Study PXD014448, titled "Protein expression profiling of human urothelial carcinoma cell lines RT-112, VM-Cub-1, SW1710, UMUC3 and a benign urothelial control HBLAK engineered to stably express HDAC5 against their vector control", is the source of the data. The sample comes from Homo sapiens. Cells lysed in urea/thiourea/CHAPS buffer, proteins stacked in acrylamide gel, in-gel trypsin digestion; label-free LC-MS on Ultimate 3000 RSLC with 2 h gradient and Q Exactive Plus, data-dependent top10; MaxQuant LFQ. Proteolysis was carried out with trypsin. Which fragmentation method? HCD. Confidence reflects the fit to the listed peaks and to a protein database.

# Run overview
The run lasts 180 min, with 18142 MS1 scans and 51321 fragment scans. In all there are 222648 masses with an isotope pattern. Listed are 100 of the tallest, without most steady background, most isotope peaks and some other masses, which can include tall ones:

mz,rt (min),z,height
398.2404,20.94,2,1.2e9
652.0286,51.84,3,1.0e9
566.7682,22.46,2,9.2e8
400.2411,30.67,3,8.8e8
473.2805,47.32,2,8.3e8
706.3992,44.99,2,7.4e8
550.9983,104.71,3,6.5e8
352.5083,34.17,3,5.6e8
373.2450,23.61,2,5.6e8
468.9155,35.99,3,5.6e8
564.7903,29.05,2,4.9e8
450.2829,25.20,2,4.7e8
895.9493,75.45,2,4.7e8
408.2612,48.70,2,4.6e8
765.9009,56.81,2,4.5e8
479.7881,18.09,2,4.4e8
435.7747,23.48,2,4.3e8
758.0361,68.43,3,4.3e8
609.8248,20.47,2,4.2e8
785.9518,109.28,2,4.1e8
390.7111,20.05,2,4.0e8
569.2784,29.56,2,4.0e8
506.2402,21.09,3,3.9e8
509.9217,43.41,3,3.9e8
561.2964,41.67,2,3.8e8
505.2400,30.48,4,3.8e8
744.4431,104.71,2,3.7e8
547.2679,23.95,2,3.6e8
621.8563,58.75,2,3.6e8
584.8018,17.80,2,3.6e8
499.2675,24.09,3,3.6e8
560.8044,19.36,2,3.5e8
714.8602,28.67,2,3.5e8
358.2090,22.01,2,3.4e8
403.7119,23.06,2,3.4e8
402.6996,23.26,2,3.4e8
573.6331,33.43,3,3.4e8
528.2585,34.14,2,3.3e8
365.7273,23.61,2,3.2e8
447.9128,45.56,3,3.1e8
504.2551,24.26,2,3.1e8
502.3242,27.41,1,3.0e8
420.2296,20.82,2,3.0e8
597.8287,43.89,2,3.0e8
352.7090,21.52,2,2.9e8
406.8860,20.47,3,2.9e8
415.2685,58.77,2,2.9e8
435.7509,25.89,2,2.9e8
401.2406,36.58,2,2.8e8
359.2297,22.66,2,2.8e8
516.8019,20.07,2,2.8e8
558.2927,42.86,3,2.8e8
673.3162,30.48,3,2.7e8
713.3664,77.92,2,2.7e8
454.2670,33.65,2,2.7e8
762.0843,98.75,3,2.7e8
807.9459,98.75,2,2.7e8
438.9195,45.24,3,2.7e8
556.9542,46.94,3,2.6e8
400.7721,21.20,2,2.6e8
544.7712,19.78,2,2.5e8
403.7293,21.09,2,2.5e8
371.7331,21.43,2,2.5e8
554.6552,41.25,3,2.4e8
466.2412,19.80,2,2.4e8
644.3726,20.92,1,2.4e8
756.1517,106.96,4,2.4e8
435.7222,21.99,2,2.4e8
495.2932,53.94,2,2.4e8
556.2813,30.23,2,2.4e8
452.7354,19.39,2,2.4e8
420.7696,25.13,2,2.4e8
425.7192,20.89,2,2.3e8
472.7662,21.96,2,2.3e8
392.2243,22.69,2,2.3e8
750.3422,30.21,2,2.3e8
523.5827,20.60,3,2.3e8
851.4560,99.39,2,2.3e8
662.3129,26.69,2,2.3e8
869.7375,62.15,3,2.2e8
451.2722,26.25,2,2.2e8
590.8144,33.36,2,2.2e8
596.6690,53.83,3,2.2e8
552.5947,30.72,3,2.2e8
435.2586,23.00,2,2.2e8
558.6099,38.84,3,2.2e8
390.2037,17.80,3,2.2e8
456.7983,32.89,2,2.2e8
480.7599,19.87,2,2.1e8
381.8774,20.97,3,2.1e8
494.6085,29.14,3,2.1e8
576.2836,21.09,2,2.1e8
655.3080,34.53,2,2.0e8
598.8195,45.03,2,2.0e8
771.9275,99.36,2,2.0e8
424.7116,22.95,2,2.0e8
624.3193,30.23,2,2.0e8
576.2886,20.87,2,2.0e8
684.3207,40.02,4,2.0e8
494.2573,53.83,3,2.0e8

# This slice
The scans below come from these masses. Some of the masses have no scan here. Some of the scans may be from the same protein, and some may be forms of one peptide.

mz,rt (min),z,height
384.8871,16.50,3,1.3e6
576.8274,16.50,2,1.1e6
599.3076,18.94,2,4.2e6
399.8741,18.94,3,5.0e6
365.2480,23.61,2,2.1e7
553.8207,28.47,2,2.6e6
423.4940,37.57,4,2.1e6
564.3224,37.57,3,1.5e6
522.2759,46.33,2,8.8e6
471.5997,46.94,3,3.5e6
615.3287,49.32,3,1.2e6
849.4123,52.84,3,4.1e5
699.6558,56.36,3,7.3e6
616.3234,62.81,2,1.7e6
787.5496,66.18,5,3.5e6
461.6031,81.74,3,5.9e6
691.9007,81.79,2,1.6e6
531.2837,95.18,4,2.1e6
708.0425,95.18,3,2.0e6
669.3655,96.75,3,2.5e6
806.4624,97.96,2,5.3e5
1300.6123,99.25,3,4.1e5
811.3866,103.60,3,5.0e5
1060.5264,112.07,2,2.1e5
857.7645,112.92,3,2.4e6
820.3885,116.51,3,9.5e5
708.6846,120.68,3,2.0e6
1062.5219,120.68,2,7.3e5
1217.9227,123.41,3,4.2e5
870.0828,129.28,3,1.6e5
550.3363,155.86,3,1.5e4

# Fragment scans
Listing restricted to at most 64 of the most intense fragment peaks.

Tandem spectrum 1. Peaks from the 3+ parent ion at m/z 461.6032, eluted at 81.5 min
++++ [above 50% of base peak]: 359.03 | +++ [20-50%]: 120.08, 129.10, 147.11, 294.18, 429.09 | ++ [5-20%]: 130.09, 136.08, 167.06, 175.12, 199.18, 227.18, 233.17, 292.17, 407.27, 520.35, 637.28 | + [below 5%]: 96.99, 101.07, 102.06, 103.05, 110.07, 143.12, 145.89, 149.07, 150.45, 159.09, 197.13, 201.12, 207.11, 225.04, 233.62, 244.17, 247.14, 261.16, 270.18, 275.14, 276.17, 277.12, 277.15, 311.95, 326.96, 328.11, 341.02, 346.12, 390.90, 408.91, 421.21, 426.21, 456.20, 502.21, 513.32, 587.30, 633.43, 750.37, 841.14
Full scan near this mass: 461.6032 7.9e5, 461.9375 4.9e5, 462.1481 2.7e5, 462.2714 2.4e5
Rank 1: YKETDLLILFK
How sure: almost certain, 99%
Explained peaks: [(147.11, "y1"), (294.18, "y2"), (407.27, "y3"), (520.35, "y4"), (633.43, "y5"), (292.17, "b2"), (421.21, "b3"), (637.28, "b5"), (750.37, "b6"), (129.10, "y1-H2O"), (130.09, "y1-NH3"), (276.17, "y2-H2O"), (277.15, "y2-NH3"), (275.14, "b2-NH3"), (328.11, "internal ETD-H2O"), (346.12, "internal ETD"), (102.06, "imm(E)"), (120.08, "imm(F)"), (136.08, "imm(Y)")]

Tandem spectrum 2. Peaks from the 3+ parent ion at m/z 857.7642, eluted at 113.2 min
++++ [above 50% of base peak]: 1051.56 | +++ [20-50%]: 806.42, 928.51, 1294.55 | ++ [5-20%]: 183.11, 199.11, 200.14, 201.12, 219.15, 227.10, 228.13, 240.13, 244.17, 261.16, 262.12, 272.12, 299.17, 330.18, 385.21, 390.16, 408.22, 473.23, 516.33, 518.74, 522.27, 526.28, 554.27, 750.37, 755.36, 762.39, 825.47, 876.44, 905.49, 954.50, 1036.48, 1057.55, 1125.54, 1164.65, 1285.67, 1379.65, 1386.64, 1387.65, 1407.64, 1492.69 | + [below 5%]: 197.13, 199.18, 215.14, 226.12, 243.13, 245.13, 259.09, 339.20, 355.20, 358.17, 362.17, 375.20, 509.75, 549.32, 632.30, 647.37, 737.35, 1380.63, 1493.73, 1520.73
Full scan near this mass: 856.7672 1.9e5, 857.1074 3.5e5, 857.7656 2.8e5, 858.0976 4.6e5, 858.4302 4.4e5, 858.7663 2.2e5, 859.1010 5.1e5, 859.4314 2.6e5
Rank 1: RVFIMDNC[Carbamidomethyl]EELIPEYLNFIR
How sure: almost certain, 99%
Explained peaks: [(549.32, "y4"), (825.47, "y6"), (954.50, "y7"), (1051.56, "y8"), (526.28, "y8++"), (1164.65, "y9"), (516.33, "b4"), (647.37, "b5"), (762.39, "b6"), (876.44, "b7"), (1036.48, "b8"), (518.74, "b8++"), (1294.55, "b10"), (1407.64, "b11"), (1520.73, "b12"), (1379.65, "a11"), (375.20, "internal LNF"), (390.16, "internal PEY")]

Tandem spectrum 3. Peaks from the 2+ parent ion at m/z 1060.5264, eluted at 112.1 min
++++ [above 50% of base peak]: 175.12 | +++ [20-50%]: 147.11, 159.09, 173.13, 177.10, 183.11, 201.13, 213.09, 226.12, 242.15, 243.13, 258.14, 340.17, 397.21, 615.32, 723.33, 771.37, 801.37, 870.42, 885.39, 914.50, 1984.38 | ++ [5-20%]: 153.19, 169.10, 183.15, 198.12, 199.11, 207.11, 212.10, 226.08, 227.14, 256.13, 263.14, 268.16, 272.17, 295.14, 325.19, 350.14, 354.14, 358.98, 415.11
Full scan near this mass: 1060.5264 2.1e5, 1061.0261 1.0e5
Rank 1: unassigned

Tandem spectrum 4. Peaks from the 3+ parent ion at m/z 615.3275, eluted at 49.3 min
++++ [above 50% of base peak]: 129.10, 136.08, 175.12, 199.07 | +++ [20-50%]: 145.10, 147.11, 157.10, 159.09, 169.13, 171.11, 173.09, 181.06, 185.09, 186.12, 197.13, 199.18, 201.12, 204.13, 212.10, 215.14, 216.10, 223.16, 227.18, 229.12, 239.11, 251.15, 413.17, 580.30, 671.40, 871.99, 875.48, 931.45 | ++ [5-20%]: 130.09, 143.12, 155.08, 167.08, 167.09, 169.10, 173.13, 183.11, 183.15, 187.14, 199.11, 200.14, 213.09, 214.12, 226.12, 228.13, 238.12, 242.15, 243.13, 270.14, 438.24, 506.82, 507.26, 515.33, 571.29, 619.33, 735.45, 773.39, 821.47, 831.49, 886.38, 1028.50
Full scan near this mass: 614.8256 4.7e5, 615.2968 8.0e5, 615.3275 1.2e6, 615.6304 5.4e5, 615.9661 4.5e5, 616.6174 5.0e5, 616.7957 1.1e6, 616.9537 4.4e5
Rank 1: unidentified

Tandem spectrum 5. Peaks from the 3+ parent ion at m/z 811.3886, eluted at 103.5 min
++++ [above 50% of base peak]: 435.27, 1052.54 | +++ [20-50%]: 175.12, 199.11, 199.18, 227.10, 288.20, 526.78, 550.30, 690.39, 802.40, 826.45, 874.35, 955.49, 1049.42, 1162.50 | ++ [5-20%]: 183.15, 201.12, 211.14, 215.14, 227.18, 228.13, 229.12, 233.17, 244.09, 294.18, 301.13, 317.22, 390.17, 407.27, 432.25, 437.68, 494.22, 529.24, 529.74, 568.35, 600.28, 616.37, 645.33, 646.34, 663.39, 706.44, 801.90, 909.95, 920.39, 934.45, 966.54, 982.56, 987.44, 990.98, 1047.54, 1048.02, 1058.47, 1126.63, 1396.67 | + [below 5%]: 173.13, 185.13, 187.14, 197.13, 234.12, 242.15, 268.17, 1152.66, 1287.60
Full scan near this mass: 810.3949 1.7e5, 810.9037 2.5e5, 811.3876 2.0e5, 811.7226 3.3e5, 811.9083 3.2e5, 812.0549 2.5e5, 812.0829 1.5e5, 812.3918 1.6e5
Rank 1: VFIM[Oxidation]DNC[Carbamidomethyl]EELIPEYLN[Deamidated]FIR
How sure: highly likely, 90%
Explained peaks: [(175.12, "y1"), (288.20, "y2"), (435.27, "y3"), (550.30, "y4"), (663.39, "y5"), (826.45, "y6"), (955.49, "y7"), (1052.54, "y8"), (526.78, "y8++"), (390.17, "internal PEY")]

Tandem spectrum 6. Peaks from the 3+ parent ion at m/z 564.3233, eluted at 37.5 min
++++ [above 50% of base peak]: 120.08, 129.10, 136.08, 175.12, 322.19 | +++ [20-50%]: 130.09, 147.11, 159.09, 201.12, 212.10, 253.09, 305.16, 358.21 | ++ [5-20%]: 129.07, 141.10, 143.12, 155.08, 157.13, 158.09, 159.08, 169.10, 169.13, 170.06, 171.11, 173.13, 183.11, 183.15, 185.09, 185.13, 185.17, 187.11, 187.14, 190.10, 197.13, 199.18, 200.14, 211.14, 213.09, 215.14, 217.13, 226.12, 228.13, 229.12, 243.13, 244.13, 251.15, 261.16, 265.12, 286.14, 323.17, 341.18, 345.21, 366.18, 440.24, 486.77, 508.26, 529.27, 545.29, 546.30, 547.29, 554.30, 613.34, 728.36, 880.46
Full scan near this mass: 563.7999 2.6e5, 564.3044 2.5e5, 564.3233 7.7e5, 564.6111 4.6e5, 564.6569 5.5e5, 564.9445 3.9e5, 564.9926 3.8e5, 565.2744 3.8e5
Rank 1: LDSGKELHINLIPNK
How sure: highly likely, 90%
Explained peaks: [(147.11, "y1"), (261.16, "y2"), (358.21, "y3"), (229.12, "b2"), (880.46, "b8"), (554.30, "b10++"), (129.10, "y1-H2O"), (130.09, "y1-NH3"), (244.13, "y2-NH3"), (341.18, "y3-NH3"), (545.29, "b10-H2O++"), (201.12, "a2")]

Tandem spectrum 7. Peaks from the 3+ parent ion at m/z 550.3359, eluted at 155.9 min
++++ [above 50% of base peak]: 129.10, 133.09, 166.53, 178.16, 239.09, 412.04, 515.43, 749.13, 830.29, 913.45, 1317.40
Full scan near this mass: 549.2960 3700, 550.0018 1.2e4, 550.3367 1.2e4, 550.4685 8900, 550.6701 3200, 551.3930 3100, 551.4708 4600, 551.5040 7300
Rank 1: unassigned

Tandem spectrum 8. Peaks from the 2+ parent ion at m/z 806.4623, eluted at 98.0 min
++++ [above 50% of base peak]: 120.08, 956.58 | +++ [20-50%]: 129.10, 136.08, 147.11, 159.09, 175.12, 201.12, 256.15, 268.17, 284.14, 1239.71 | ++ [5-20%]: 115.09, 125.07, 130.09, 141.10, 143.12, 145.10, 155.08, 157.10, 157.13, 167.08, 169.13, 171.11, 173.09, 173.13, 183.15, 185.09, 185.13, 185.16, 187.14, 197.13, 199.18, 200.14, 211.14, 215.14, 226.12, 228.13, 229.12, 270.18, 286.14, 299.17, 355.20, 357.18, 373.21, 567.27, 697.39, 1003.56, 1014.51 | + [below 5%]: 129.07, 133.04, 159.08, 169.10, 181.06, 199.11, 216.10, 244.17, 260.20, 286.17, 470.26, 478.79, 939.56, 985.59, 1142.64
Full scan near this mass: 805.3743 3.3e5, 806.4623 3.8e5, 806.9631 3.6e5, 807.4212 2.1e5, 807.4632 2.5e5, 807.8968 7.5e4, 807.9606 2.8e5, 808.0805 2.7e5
Rank 1: ATISPWPGTTLNLLK
How sure: almost certain, 99%
Explained peaks: [(147.11, "y1"), (260.20, "y2"), (956.58, "y9"), (478.79, "y9++"), (1142.64, "y10"), (1239.71, "y11"), (173.09, "b2"), (286.17, "b3"), (373.21, "b4"), (470.26, "b5"), (129.10, "y1-H2O"), (130.09, "y1-NH3"), (939.56, "y9-NH3"), (155.08, "b2-H2O"), (268.17, "b3-H2O"), (355.20, "b4-H2O"), (145.10, "a2"), (357.18, "internal PGTT"), (159.09, "imm(W)")]

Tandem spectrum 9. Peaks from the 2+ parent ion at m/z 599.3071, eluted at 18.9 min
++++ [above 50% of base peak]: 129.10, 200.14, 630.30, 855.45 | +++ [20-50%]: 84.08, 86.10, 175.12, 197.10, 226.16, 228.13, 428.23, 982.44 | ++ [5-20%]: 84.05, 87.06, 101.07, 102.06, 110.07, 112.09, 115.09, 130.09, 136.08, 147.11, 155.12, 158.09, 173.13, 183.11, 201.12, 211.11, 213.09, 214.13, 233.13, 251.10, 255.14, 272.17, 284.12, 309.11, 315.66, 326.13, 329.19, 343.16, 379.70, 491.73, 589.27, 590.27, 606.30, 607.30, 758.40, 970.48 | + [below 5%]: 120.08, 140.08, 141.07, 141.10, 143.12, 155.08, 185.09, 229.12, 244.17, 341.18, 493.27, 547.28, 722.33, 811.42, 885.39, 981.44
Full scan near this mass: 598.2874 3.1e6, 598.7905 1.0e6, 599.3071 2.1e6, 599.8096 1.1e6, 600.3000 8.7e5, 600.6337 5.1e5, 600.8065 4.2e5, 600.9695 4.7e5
Rank 1: NIDPKPC[Carbamidomethyl]TPR
How sure: almost certain, 99%
Explained peaks: [(175.12, "y1"), (272.17, "y2"), (630.30, "y5"), (315.66, "y5++"), (758.40, "y6"), (379.70, "y6++"), (855.45, "y7"), (428.23, "y7++"), (970.48, "y8"), (228.13, "b2"), (343.16, "b3"), (158.09, "y1-NH3"), (255.14, "y2-NH3"), (211.11, "b2-NH3"), (326.13, "b3-NH3"), (87.06, "a1"), (200.14, "a2"), (185.09, "internal DP-CO"), (201.12, "internal ID-CO"), (213.09, "internal DP"), (226.16, "internal PK"), (229.12, "internal ID"), (341.18, "internal DPK"), (84.08, "imm(K-NH3)"), (86.10, "imm(L/I)"), (112.09, "imm(R-NH3)")]

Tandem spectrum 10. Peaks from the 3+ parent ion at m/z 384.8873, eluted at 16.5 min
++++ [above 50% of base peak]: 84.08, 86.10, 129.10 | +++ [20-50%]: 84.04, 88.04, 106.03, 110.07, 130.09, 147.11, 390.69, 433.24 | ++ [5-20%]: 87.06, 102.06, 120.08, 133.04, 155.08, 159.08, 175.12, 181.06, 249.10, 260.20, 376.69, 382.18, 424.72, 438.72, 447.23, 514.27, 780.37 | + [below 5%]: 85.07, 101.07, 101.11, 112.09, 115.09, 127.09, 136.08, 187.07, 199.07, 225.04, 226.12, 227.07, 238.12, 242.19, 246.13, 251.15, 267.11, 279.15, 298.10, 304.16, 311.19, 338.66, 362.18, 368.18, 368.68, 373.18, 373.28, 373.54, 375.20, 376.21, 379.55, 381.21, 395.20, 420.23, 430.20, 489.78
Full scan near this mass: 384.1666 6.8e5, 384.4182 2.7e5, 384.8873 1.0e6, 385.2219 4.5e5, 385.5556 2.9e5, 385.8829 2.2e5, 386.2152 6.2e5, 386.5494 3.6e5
Rank 1: NKRDEHLLK
How sure: almost certain, 99%
Explained peaks: [(147.11, "y1"), (260.20, "y2"), (373.28, "y3"), (514.27, "b4"), (780.37, "b6"), (390.69, "b6++"), (447.23, "b7++"), (129.10, "y1-H2O"), (130.09, "y1-NH3"), (242.19, "y2-H2O"), (311.19, "y5-H2O++"), (226.12, "b2-NH3"), (382.18, "b6-NH3++"), (438.72, "b7-NH3++"), (87.06, "a1"), (84.04, "imm(E-H2O)"), (84.08, "imm(K-NH3)"), (86.10, "imm(L/I)"), (88.04, "imm(D)"), (101.11, "imm(K)"), (102.06, "imm(E)"), (110.07, "imm(H)"), (112.09, "imm(R-NH3)")]

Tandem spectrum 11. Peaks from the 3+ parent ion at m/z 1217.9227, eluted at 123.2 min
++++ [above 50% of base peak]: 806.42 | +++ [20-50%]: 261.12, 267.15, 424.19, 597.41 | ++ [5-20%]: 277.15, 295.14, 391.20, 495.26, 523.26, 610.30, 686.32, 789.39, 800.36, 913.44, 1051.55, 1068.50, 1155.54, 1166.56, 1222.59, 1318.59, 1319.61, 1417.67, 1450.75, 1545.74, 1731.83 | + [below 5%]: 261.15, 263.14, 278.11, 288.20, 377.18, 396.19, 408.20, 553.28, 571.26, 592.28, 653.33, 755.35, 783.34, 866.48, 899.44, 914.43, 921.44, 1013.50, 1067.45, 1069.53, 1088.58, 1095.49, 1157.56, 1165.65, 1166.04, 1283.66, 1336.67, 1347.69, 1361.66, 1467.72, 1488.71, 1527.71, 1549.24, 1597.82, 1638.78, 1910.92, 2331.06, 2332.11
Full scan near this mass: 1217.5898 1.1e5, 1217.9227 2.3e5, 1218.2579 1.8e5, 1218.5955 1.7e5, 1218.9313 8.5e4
Rank 1: FFPYYVYN[Deamidated]IIGGLDEEGKGAVYSFDPVGSYQR
How sure: highly likely, 95%
Explained peaks: [(553.28, "y4"), (610.30, "y5"), (806.42, "y7"), (921.44, "y8"), (1068.50, "y9"), (1155.54, "y10"), (1318.59, "y11"), (1417.67, "y12"), (1488.71, "y13"), (1545.74, "y14"), (2331.06, "y22"), (1166.04, "y22++"), (1222.59, "y23++"), (1336.67, "y25++"), (1467.72, "y27++"), (1549.24, "y28++"), (295.14, "b2"), (1095.49, "b8"), (592.28, "y5-H2O"), (789.39, "y7-NH3"), (1527.71, "y14-H2O"), (1361.66, "b11-NH3"), (267.15, "a2"), (261.12, "internal PY"), (263.14, "internal YV"), (391.20, "internal GAVY"), (424.19, "internal PYY"), (523.26, "internal PYYV"), (686.32, "internal PYYVY")]

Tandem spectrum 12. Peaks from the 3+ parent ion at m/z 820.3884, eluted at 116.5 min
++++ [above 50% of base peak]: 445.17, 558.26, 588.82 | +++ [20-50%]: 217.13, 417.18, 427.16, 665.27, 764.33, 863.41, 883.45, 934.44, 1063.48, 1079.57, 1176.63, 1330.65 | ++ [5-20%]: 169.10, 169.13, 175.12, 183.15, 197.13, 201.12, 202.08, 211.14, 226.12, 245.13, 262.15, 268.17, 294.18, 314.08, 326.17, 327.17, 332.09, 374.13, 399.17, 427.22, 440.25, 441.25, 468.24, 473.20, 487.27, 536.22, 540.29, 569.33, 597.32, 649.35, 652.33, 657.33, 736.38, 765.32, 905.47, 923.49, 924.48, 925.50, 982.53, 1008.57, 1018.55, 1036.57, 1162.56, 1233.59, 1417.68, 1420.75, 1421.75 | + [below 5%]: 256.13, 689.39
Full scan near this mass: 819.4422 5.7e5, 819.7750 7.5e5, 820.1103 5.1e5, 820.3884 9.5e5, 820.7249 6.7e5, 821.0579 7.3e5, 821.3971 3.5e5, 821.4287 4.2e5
Rank 1: C[Pyro-carbamidomethyl]STLLVVGDNSPAVEAVVEC[Carbamidomethyl]NSR
How sure: more likely than not, 70%
Not ruled out: something unlisted, less likely, 30%
Explained peaks: [(175.12, "y1"), (262.15, "y2"), (536.22, "y4"), (665.27, "y5"), (764.33, "y6"), (863.41, "y7"), (934.44, "y8"), (1063.48, "y9"), (1162.56, "y10"), (1233.59, "y11"), (1330.65, "y12"), (1417.68, "y13"), (332.09, "b3"), (445.17, "b4"), (558.26, "b5"), (657.33, "b6"), (314.08, "b3-H2O"), (427.16, "b4-H2O"), (417.18, "a4"), (169.10, "internal PA"), (202.08, "internal NS"), (256.13, "internal SPA"), (268.17, "internal PAV"), (374.13, "internal GDNS"), (468.24, "internal PAVEA")]

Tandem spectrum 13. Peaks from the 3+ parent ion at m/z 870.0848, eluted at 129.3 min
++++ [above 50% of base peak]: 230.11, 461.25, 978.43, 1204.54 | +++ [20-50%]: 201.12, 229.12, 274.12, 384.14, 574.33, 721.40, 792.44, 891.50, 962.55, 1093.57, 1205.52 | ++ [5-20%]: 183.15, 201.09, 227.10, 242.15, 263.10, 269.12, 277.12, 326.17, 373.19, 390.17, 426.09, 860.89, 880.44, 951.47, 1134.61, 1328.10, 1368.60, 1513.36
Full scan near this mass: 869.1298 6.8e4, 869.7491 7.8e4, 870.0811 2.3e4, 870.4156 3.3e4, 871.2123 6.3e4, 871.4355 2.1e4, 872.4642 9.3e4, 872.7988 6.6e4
Rank 1: RDDYLEWPEYFMAVAFLSAQR isolated at M+1
How sure: highly likely, 90%
Explained peaks: [(461.25, "y4"), (574.33, "y5"), (721.40, "y6"), (792.44, "y7"), (891.50, "y8"), (962.55, "y9"), (1093.57, "y10"), (978.43, "b7"), (1204.54, "b9"), (201.12, "internal LS"), (227.10, "internal PE"), (242.15, "internal AVA"), (373.19, "internal MAVA"), (390.17, "internal PEY")]

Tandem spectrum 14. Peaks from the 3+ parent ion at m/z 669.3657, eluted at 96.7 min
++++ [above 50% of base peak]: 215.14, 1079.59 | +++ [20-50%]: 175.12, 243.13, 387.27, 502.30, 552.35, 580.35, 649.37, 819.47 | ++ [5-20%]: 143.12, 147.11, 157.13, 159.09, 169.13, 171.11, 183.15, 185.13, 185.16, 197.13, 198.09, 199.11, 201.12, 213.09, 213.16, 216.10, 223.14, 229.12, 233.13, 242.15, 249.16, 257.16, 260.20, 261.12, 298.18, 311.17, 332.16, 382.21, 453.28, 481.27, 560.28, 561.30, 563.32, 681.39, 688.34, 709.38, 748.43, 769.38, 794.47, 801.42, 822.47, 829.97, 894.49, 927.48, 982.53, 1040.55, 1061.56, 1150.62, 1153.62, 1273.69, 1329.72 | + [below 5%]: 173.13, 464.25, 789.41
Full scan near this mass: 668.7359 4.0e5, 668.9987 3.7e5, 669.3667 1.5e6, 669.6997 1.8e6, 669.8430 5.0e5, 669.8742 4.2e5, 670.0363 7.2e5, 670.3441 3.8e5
Rank 1: [Carbamidomethyl]-IEVVNMLAPYAVFDIVR
How sure: less likely, 20%
Not ruled out: IEVVNM[Carbamidomethyl]LAPYAVFDIVR, less likely, 15%; something unlisted, more likely than not, 65%
Explained peaks, taking the likeliest candidate: [(175.12, "y1"), (387.27, "y3"), (502.30, "y4"), (649.37, "y5"), (748.43, "y6"), (819.47, "y7"), (982.53, "y8"), (1079.59, "y9"), (1150.62, "y10"), (171.11, "b1"), (257.16, "y2-NH3"), (143.12, "a1"), (332.16, "internal APY")]

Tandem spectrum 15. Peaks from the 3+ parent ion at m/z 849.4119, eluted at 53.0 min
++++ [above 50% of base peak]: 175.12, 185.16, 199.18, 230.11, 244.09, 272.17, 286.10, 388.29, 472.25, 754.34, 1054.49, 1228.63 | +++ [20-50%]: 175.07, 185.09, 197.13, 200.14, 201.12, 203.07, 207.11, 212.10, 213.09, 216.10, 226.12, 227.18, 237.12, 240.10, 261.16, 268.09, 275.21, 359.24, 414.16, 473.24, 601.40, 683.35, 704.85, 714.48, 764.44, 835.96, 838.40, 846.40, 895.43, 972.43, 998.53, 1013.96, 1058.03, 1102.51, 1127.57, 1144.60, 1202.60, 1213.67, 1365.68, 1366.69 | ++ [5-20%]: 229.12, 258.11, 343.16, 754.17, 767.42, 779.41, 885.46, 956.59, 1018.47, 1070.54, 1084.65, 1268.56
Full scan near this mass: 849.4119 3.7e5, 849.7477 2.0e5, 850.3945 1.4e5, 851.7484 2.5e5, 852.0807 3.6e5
Rank 1: DSTQAEEDLSEQEQNQLNVLKK
How sure: almost certain, 99%
Explained peaks: [(275.21, "y2"), (388.29, "y3"), (601.40, "y5"), (714.48, "y6"), (956.59, "y8"), (1084.65, "y9"), (1213.67, "y10"), (779.41, "y13++"), (835.96, "y14++"), (1058.03, "y18++"), (203.07, "b2"), (286.10, "b3-H2O"), (414.16, "b4-H2O"), (175.07, "a2")]

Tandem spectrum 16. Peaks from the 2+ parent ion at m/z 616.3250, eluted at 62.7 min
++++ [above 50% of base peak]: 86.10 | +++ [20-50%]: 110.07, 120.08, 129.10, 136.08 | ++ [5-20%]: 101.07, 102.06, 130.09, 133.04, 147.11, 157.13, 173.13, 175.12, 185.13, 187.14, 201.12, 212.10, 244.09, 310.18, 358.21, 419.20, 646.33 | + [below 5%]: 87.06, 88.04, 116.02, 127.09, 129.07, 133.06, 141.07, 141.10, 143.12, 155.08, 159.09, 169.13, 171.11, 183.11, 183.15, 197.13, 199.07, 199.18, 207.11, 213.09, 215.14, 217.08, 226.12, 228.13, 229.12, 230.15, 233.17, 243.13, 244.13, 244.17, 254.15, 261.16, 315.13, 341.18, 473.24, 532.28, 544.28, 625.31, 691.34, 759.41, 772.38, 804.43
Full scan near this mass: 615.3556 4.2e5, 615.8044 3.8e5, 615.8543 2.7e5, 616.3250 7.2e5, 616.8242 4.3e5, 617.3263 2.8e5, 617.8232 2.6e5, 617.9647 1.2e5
Rank 1: LADQIFAYYK
How sure: almost certain, 99%
Explained peaks: [(147.11, "y1"), (310.18, "y2"), (473.24, "y3"), (544.28, "y4"), (691.34, "y5"), (804.43, "y6"), (185.13, "b2"), (759.41, "b7"), (129.10, "y1-H2O"), (130.09, "y1-NH3"), (157.13, "a2"), (233.17, "internal IF-CO"), (244.09, "internal DQ"), (261.16, "internal IF"), (315.13, "internal ADQ"), (86.10, "imm(L/I)"), (88.04, "imm(D)"), (101.07, "imm(Q)"), (120.08, "imm(F)"), (136.08, "imm(Y)")]

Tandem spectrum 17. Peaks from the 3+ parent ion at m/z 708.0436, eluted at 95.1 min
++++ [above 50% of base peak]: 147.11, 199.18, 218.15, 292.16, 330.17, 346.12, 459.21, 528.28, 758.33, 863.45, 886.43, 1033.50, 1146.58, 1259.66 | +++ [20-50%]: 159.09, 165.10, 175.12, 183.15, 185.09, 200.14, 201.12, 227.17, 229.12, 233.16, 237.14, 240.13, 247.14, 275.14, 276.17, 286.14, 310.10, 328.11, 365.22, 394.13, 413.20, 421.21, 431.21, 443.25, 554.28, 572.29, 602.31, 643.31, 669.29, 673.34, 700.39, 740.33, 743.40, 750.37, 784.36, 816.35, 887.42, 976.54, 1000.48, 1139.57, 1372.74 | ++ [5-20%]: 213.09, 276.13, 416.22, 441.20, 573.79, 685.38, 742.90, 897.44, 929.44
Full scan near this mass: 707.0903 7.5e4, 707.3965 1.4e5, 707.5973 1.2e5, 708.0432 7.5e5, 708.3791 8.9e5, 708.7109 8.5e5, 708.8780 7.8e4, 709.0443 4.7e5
Relative to scan 1, this peptide measures about 739.32 Da heavier. Recurring here: scan 1's b2, b3, b6 and y1. Shifted by that mass: scan 1's y2 to 1033.50 (y8 here), y3 to 1146.58 (y9 here), y4 to 1259.66 (y10 here), y5 to 1372.74 (y11 here).
Rank 1: YKETDLLILFKDDYFAK
How sure: almost certain, 99%
Explained peaks: [(147.11, "y1"), (218.15, "y2"), (365.22, "y3"), (528.28, "y4"), (643.31, "y5"), (758.33, "y6"), (886.43, "y7"), (1033.50, "y8"), (1146.58, "y9"), (573.79, "y9++"), (1259.66, "y10"), (1372.74, "y11"), (292.16, "b2"), (421.21, "b3"), (750.37, "b6"), (863.45, "b7"), (976.54, "b8"), (200.14, "y2-H2O"), (201.12, "y2-NH3"), (740.33, "y6-H2O"), (275.14, "b2-NH3"), (199.18, "internal LL-CO"), (227.17, "internal LL"), (229.12, "internal DL"), (276.17, "internal FK"), (328.11, "internal ETD-H2O"), (330.17, "internal TDL"), (346.12, "internal ETD"), (394.13, "internal DDY"), (443.25, "internal TDLL"), (459.21, "internal ETDL")]

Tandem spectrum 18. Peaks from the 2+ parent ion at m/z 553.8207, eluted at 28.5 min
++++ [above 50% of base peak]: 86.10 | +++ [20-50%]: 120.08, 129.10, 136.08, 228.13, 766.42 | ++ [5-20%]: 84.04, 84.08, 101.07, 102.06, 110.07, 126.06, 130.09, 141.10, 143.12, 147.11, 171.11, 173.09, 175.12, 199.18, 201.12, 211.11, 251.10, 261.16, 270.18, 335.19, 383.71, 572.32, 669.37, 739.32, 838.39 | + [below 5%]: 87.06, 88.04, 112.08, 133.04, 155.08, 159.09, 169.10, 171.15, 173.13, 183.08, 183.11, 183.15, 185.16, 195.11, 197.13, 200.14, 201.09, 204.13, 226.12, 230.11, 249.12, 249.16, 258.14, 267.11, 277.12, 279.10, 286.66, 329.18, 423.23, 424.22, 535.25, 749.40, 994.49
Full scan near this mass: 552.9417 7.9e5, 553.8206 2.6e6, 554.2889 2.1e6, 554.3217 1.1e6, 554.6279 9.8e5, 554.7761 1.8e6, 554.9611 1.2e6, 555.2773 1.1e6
Rank 1: INIPPPSVNR
How sure: almost certain, 99%
Explained peaks: [(175.12, "y1"), (572.32, "y5"), (286.66, "y5++"), (669.37, "y6"), (335.19, "y6++"), (766.42, "y7"), (383.71, "y7++"), (228.13, "b2"), (749.40, "y7-NH3"), (211.11, "b2-NH3"), (200.14, "a2"), (195.11, "internal PP"), (86.10, "imm(L/I)"), (87.06, "imm(N)")]

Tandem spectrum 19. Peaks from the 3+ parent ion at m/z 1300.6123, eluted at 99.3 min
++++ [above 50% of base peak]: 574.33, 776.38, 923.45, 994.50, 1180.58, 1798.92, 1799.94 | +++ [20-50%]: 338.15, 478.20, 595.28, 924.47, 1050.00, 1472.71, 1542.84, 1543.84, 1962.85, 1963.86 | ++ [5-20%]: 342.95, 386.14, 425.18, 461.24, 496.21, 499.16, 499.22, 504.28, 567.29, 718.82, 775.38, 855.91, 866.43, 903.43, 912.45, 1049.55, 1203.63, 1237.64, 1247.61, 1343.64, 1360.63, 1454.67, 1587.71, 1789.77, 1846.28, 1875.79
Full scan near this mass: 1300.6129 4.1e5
Rank 1: AHESAVTGLSLHATGDYLLSSSDDQYWAFSDIQTGR isolated at M+1
How sure: about even, 60%
Not ruled out: AHESAVTGLSLHATGDYLLSSSDDQ[Deamidated]YWAFSDIQTGR, less likely, 25%
Explained peaks, taking the likeliest candidate: [(461.24, "y4"), (574.33, "y5"), (776.38, "y7"), (923.45, "y8"), (994.50, "y9"), (1180.58, "y10"), (1343.64, "y11"), (1875.79, "y16"), (1962.85, "y17"), (338.15, "b3"), (425.18, "b4"), (496.21, "b5"), (595.28, "b6"), (866.43, "b9"), (1203.63, "b12"), (855.91, "b17++"), (912.45, "b18++"), (1454.67, "y12-NH3"), (478.20, "b5-H2O"), (903.43, "b18-H2O++"), (567.29, "a6"), (1963.86, "y17 13C")]

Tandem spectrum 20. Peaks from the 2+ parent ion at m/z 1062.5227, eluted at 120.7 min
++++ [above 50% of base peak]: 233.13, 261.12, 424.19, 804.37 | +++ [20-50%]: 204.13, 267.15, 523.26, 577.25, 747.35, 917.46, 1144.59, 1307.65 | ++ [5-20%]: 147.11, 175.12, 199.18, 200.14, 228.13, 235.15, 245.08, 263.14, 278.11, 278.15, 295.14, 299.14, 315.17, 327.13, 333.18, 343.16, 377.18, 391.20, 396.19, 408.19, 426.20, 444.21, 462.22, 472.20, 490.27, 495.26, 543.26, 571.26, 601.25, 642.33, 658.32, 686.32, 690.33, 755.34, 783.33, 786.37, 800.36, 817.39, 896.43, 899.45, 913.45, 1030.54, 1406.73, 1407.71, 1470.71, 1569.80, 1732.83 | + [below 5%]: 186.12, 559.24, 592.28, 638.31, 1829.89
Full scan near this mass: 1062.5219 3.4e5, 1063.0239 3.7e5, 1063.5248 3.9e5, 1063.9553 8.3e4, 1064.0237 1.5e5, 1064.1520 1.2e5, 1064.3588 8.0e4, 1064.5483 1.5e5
Rank 1: FFPYYVYNIIGGLDEEGK
How sure: almost certain, 99%
Explained peaks: [(147.11, "y1"), (204.13, "y2"), (333.18, "y3"), (462.22, "y4"), (577.25, "y5"), (690.33, "y6"), (747.35, "y7"), (804.37, "y8"), (917.46, "y9"), (1030.54, "y10"), (1144.59, "y11"), (1307.65, "y12"), (1406.73, "y13"), (1732.83, "y15"), (1829.89, "y16"), (295.14, "b2"), (817.39, "b6"), (186.12, "y2-H2O"), (315.17, "y3-H2O"), (444.21, "y4-H2O"), (786.37, "y8-H2O"), (899.45, "y9-H2O"), (267.15, "a2"), (200.14, "internal NI-CO"), (228.13, "internal NI"), (233.13, "internal PY-CO"), (235.15, "internal YV-CO"), (245.08, "internal DE"), (261.12, "internal PY"), (263.14, "internal YV"), (278.11, "internal YN"), (299.14, "internal YY-CO"), (327.13, "internal YY"), (343.16, "internal GGLD"), (377.18, "internal VYN"), (391.20, "internal YNI"), (408.19, "internal FPY"), (424.19, "internal PYY"), (426.20, "internal YYV"), (490.27, "internal VYNI"), (523.26, "internal PYYV"), (571.26, "internal FPYY"), (686.32, "internal PYYVY"), (800.36, "internal PYYVYN")]

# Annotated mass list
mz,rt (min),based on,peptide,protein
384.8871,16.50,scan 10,NKRDEHLLK,KPNA3 (or a close relative)
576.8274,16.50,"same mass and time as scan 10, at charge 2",NKRDEHLLK,KPNA3 (or a close relative)
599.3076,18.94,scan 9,NIDPKPC[Carbamidomethyl]TPR,DAZAP1
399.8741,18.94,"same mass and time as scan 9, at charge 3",NIDPKPC[Carbamidomethyl]TPR,DAZAP1
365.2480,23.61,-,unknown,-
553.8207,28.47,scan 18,INIPPPSVNR,HDLBP
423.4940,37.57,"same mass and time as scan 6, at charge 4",LDSGKELHINLIPNK,HSP90AA1 (or a close relative)
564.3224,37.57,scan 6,LDSGKELHINLIPNK,HSP90AA1 (or a close relative)
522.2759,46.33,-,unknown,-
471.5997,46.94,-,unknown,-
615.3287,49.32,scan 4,unknown,-
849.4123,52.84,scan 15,DSTQAEEDLSEQEQNQLNVLKK,NOA1
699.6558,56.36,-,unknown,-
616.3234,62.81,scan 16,LADQIFAYYK,CYFIP1 (or a close relative)
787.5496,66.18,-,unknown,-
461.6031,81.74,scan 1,YKETDLLILFK,SSB
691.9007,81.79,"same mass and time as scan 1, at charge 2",YKETDLLILFK,SSB
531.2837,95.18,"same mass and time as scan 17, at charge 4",YKETDLLILFKDDYFAK,SSB
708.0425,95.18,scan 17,YKETDLLILFKDDYFAK,SSB
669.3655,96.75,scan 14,[Carbamidomethyl]-IEVVNMLAPYAVFDIVR (only a guess),"ERLIN1, if the peptide is right"
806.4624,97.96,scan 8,ATISPWPGTTLNLLK,NOA1
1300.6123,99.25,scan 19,AHESAVTGLSLHATGDYLLSSSDDQYWAFSDIQTGR isolated at M+1 (uncertain),PRPF19
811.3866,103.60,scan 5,VFIM[Oxidation]DNC[Carbamidomethyl]EELIPEYLN[Deamidated]FIR,HSP90AA1
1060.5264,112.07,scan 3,unknown,-
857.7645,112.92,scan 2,RVFIMDNC[Carbamidomethyl]EELIPEYLNFIR,HSP90AA1
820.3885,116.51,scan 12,C[Pyro-carbamidomethyl]STLLVVGDNSPAVEAVVEC[Carbamidomethyl]NSR (uncertain),"NDRG3, if the peptide is right"
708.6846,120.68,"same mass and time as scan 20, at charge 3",FFPYYVYNIIGGLDEEGK,PSMB1
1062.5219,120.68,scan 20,FFPYYVYNIIGGLDEEGK,PSMB1
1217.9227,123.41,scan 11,FFPYYVYN[Deamidated]IIGGLDEEGKGAVYSFDPVGSYQR,PSMB1
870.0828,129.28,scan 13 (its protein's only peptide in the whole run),RDDYLEWPEYFMAVAFLSAQR isolated at M+1,DCTD (rests on one peptide)
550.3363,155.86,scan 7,unknown,-

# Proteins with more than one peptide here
- Scans 1 and 17: 2 peptides of Lupus La protein (SSB, P05455). These scans cover residues 175-191 of its 408 residues.
- Scans 2, 5 and 6: 3 peptides of Heat shock protein HSP 90-alpha (HSP90AA1, P07900). These scans cover residues 70-84 and 367-386 of its 732 residues. 1 of the peptides could also come from a close relative.
- Scans 8 and 15: 2 peptides of Nitric oxide-associated protein 1 (NOA1, Q8NC60). These scans cover residues 375-389 and 410-431 of its 698 residues.
- Scans 11 and 20: 2 peptides of Proteasome subunit beta type-1 (PSMB1, P20618). These scans cover residues 129-160 of its 241 residues.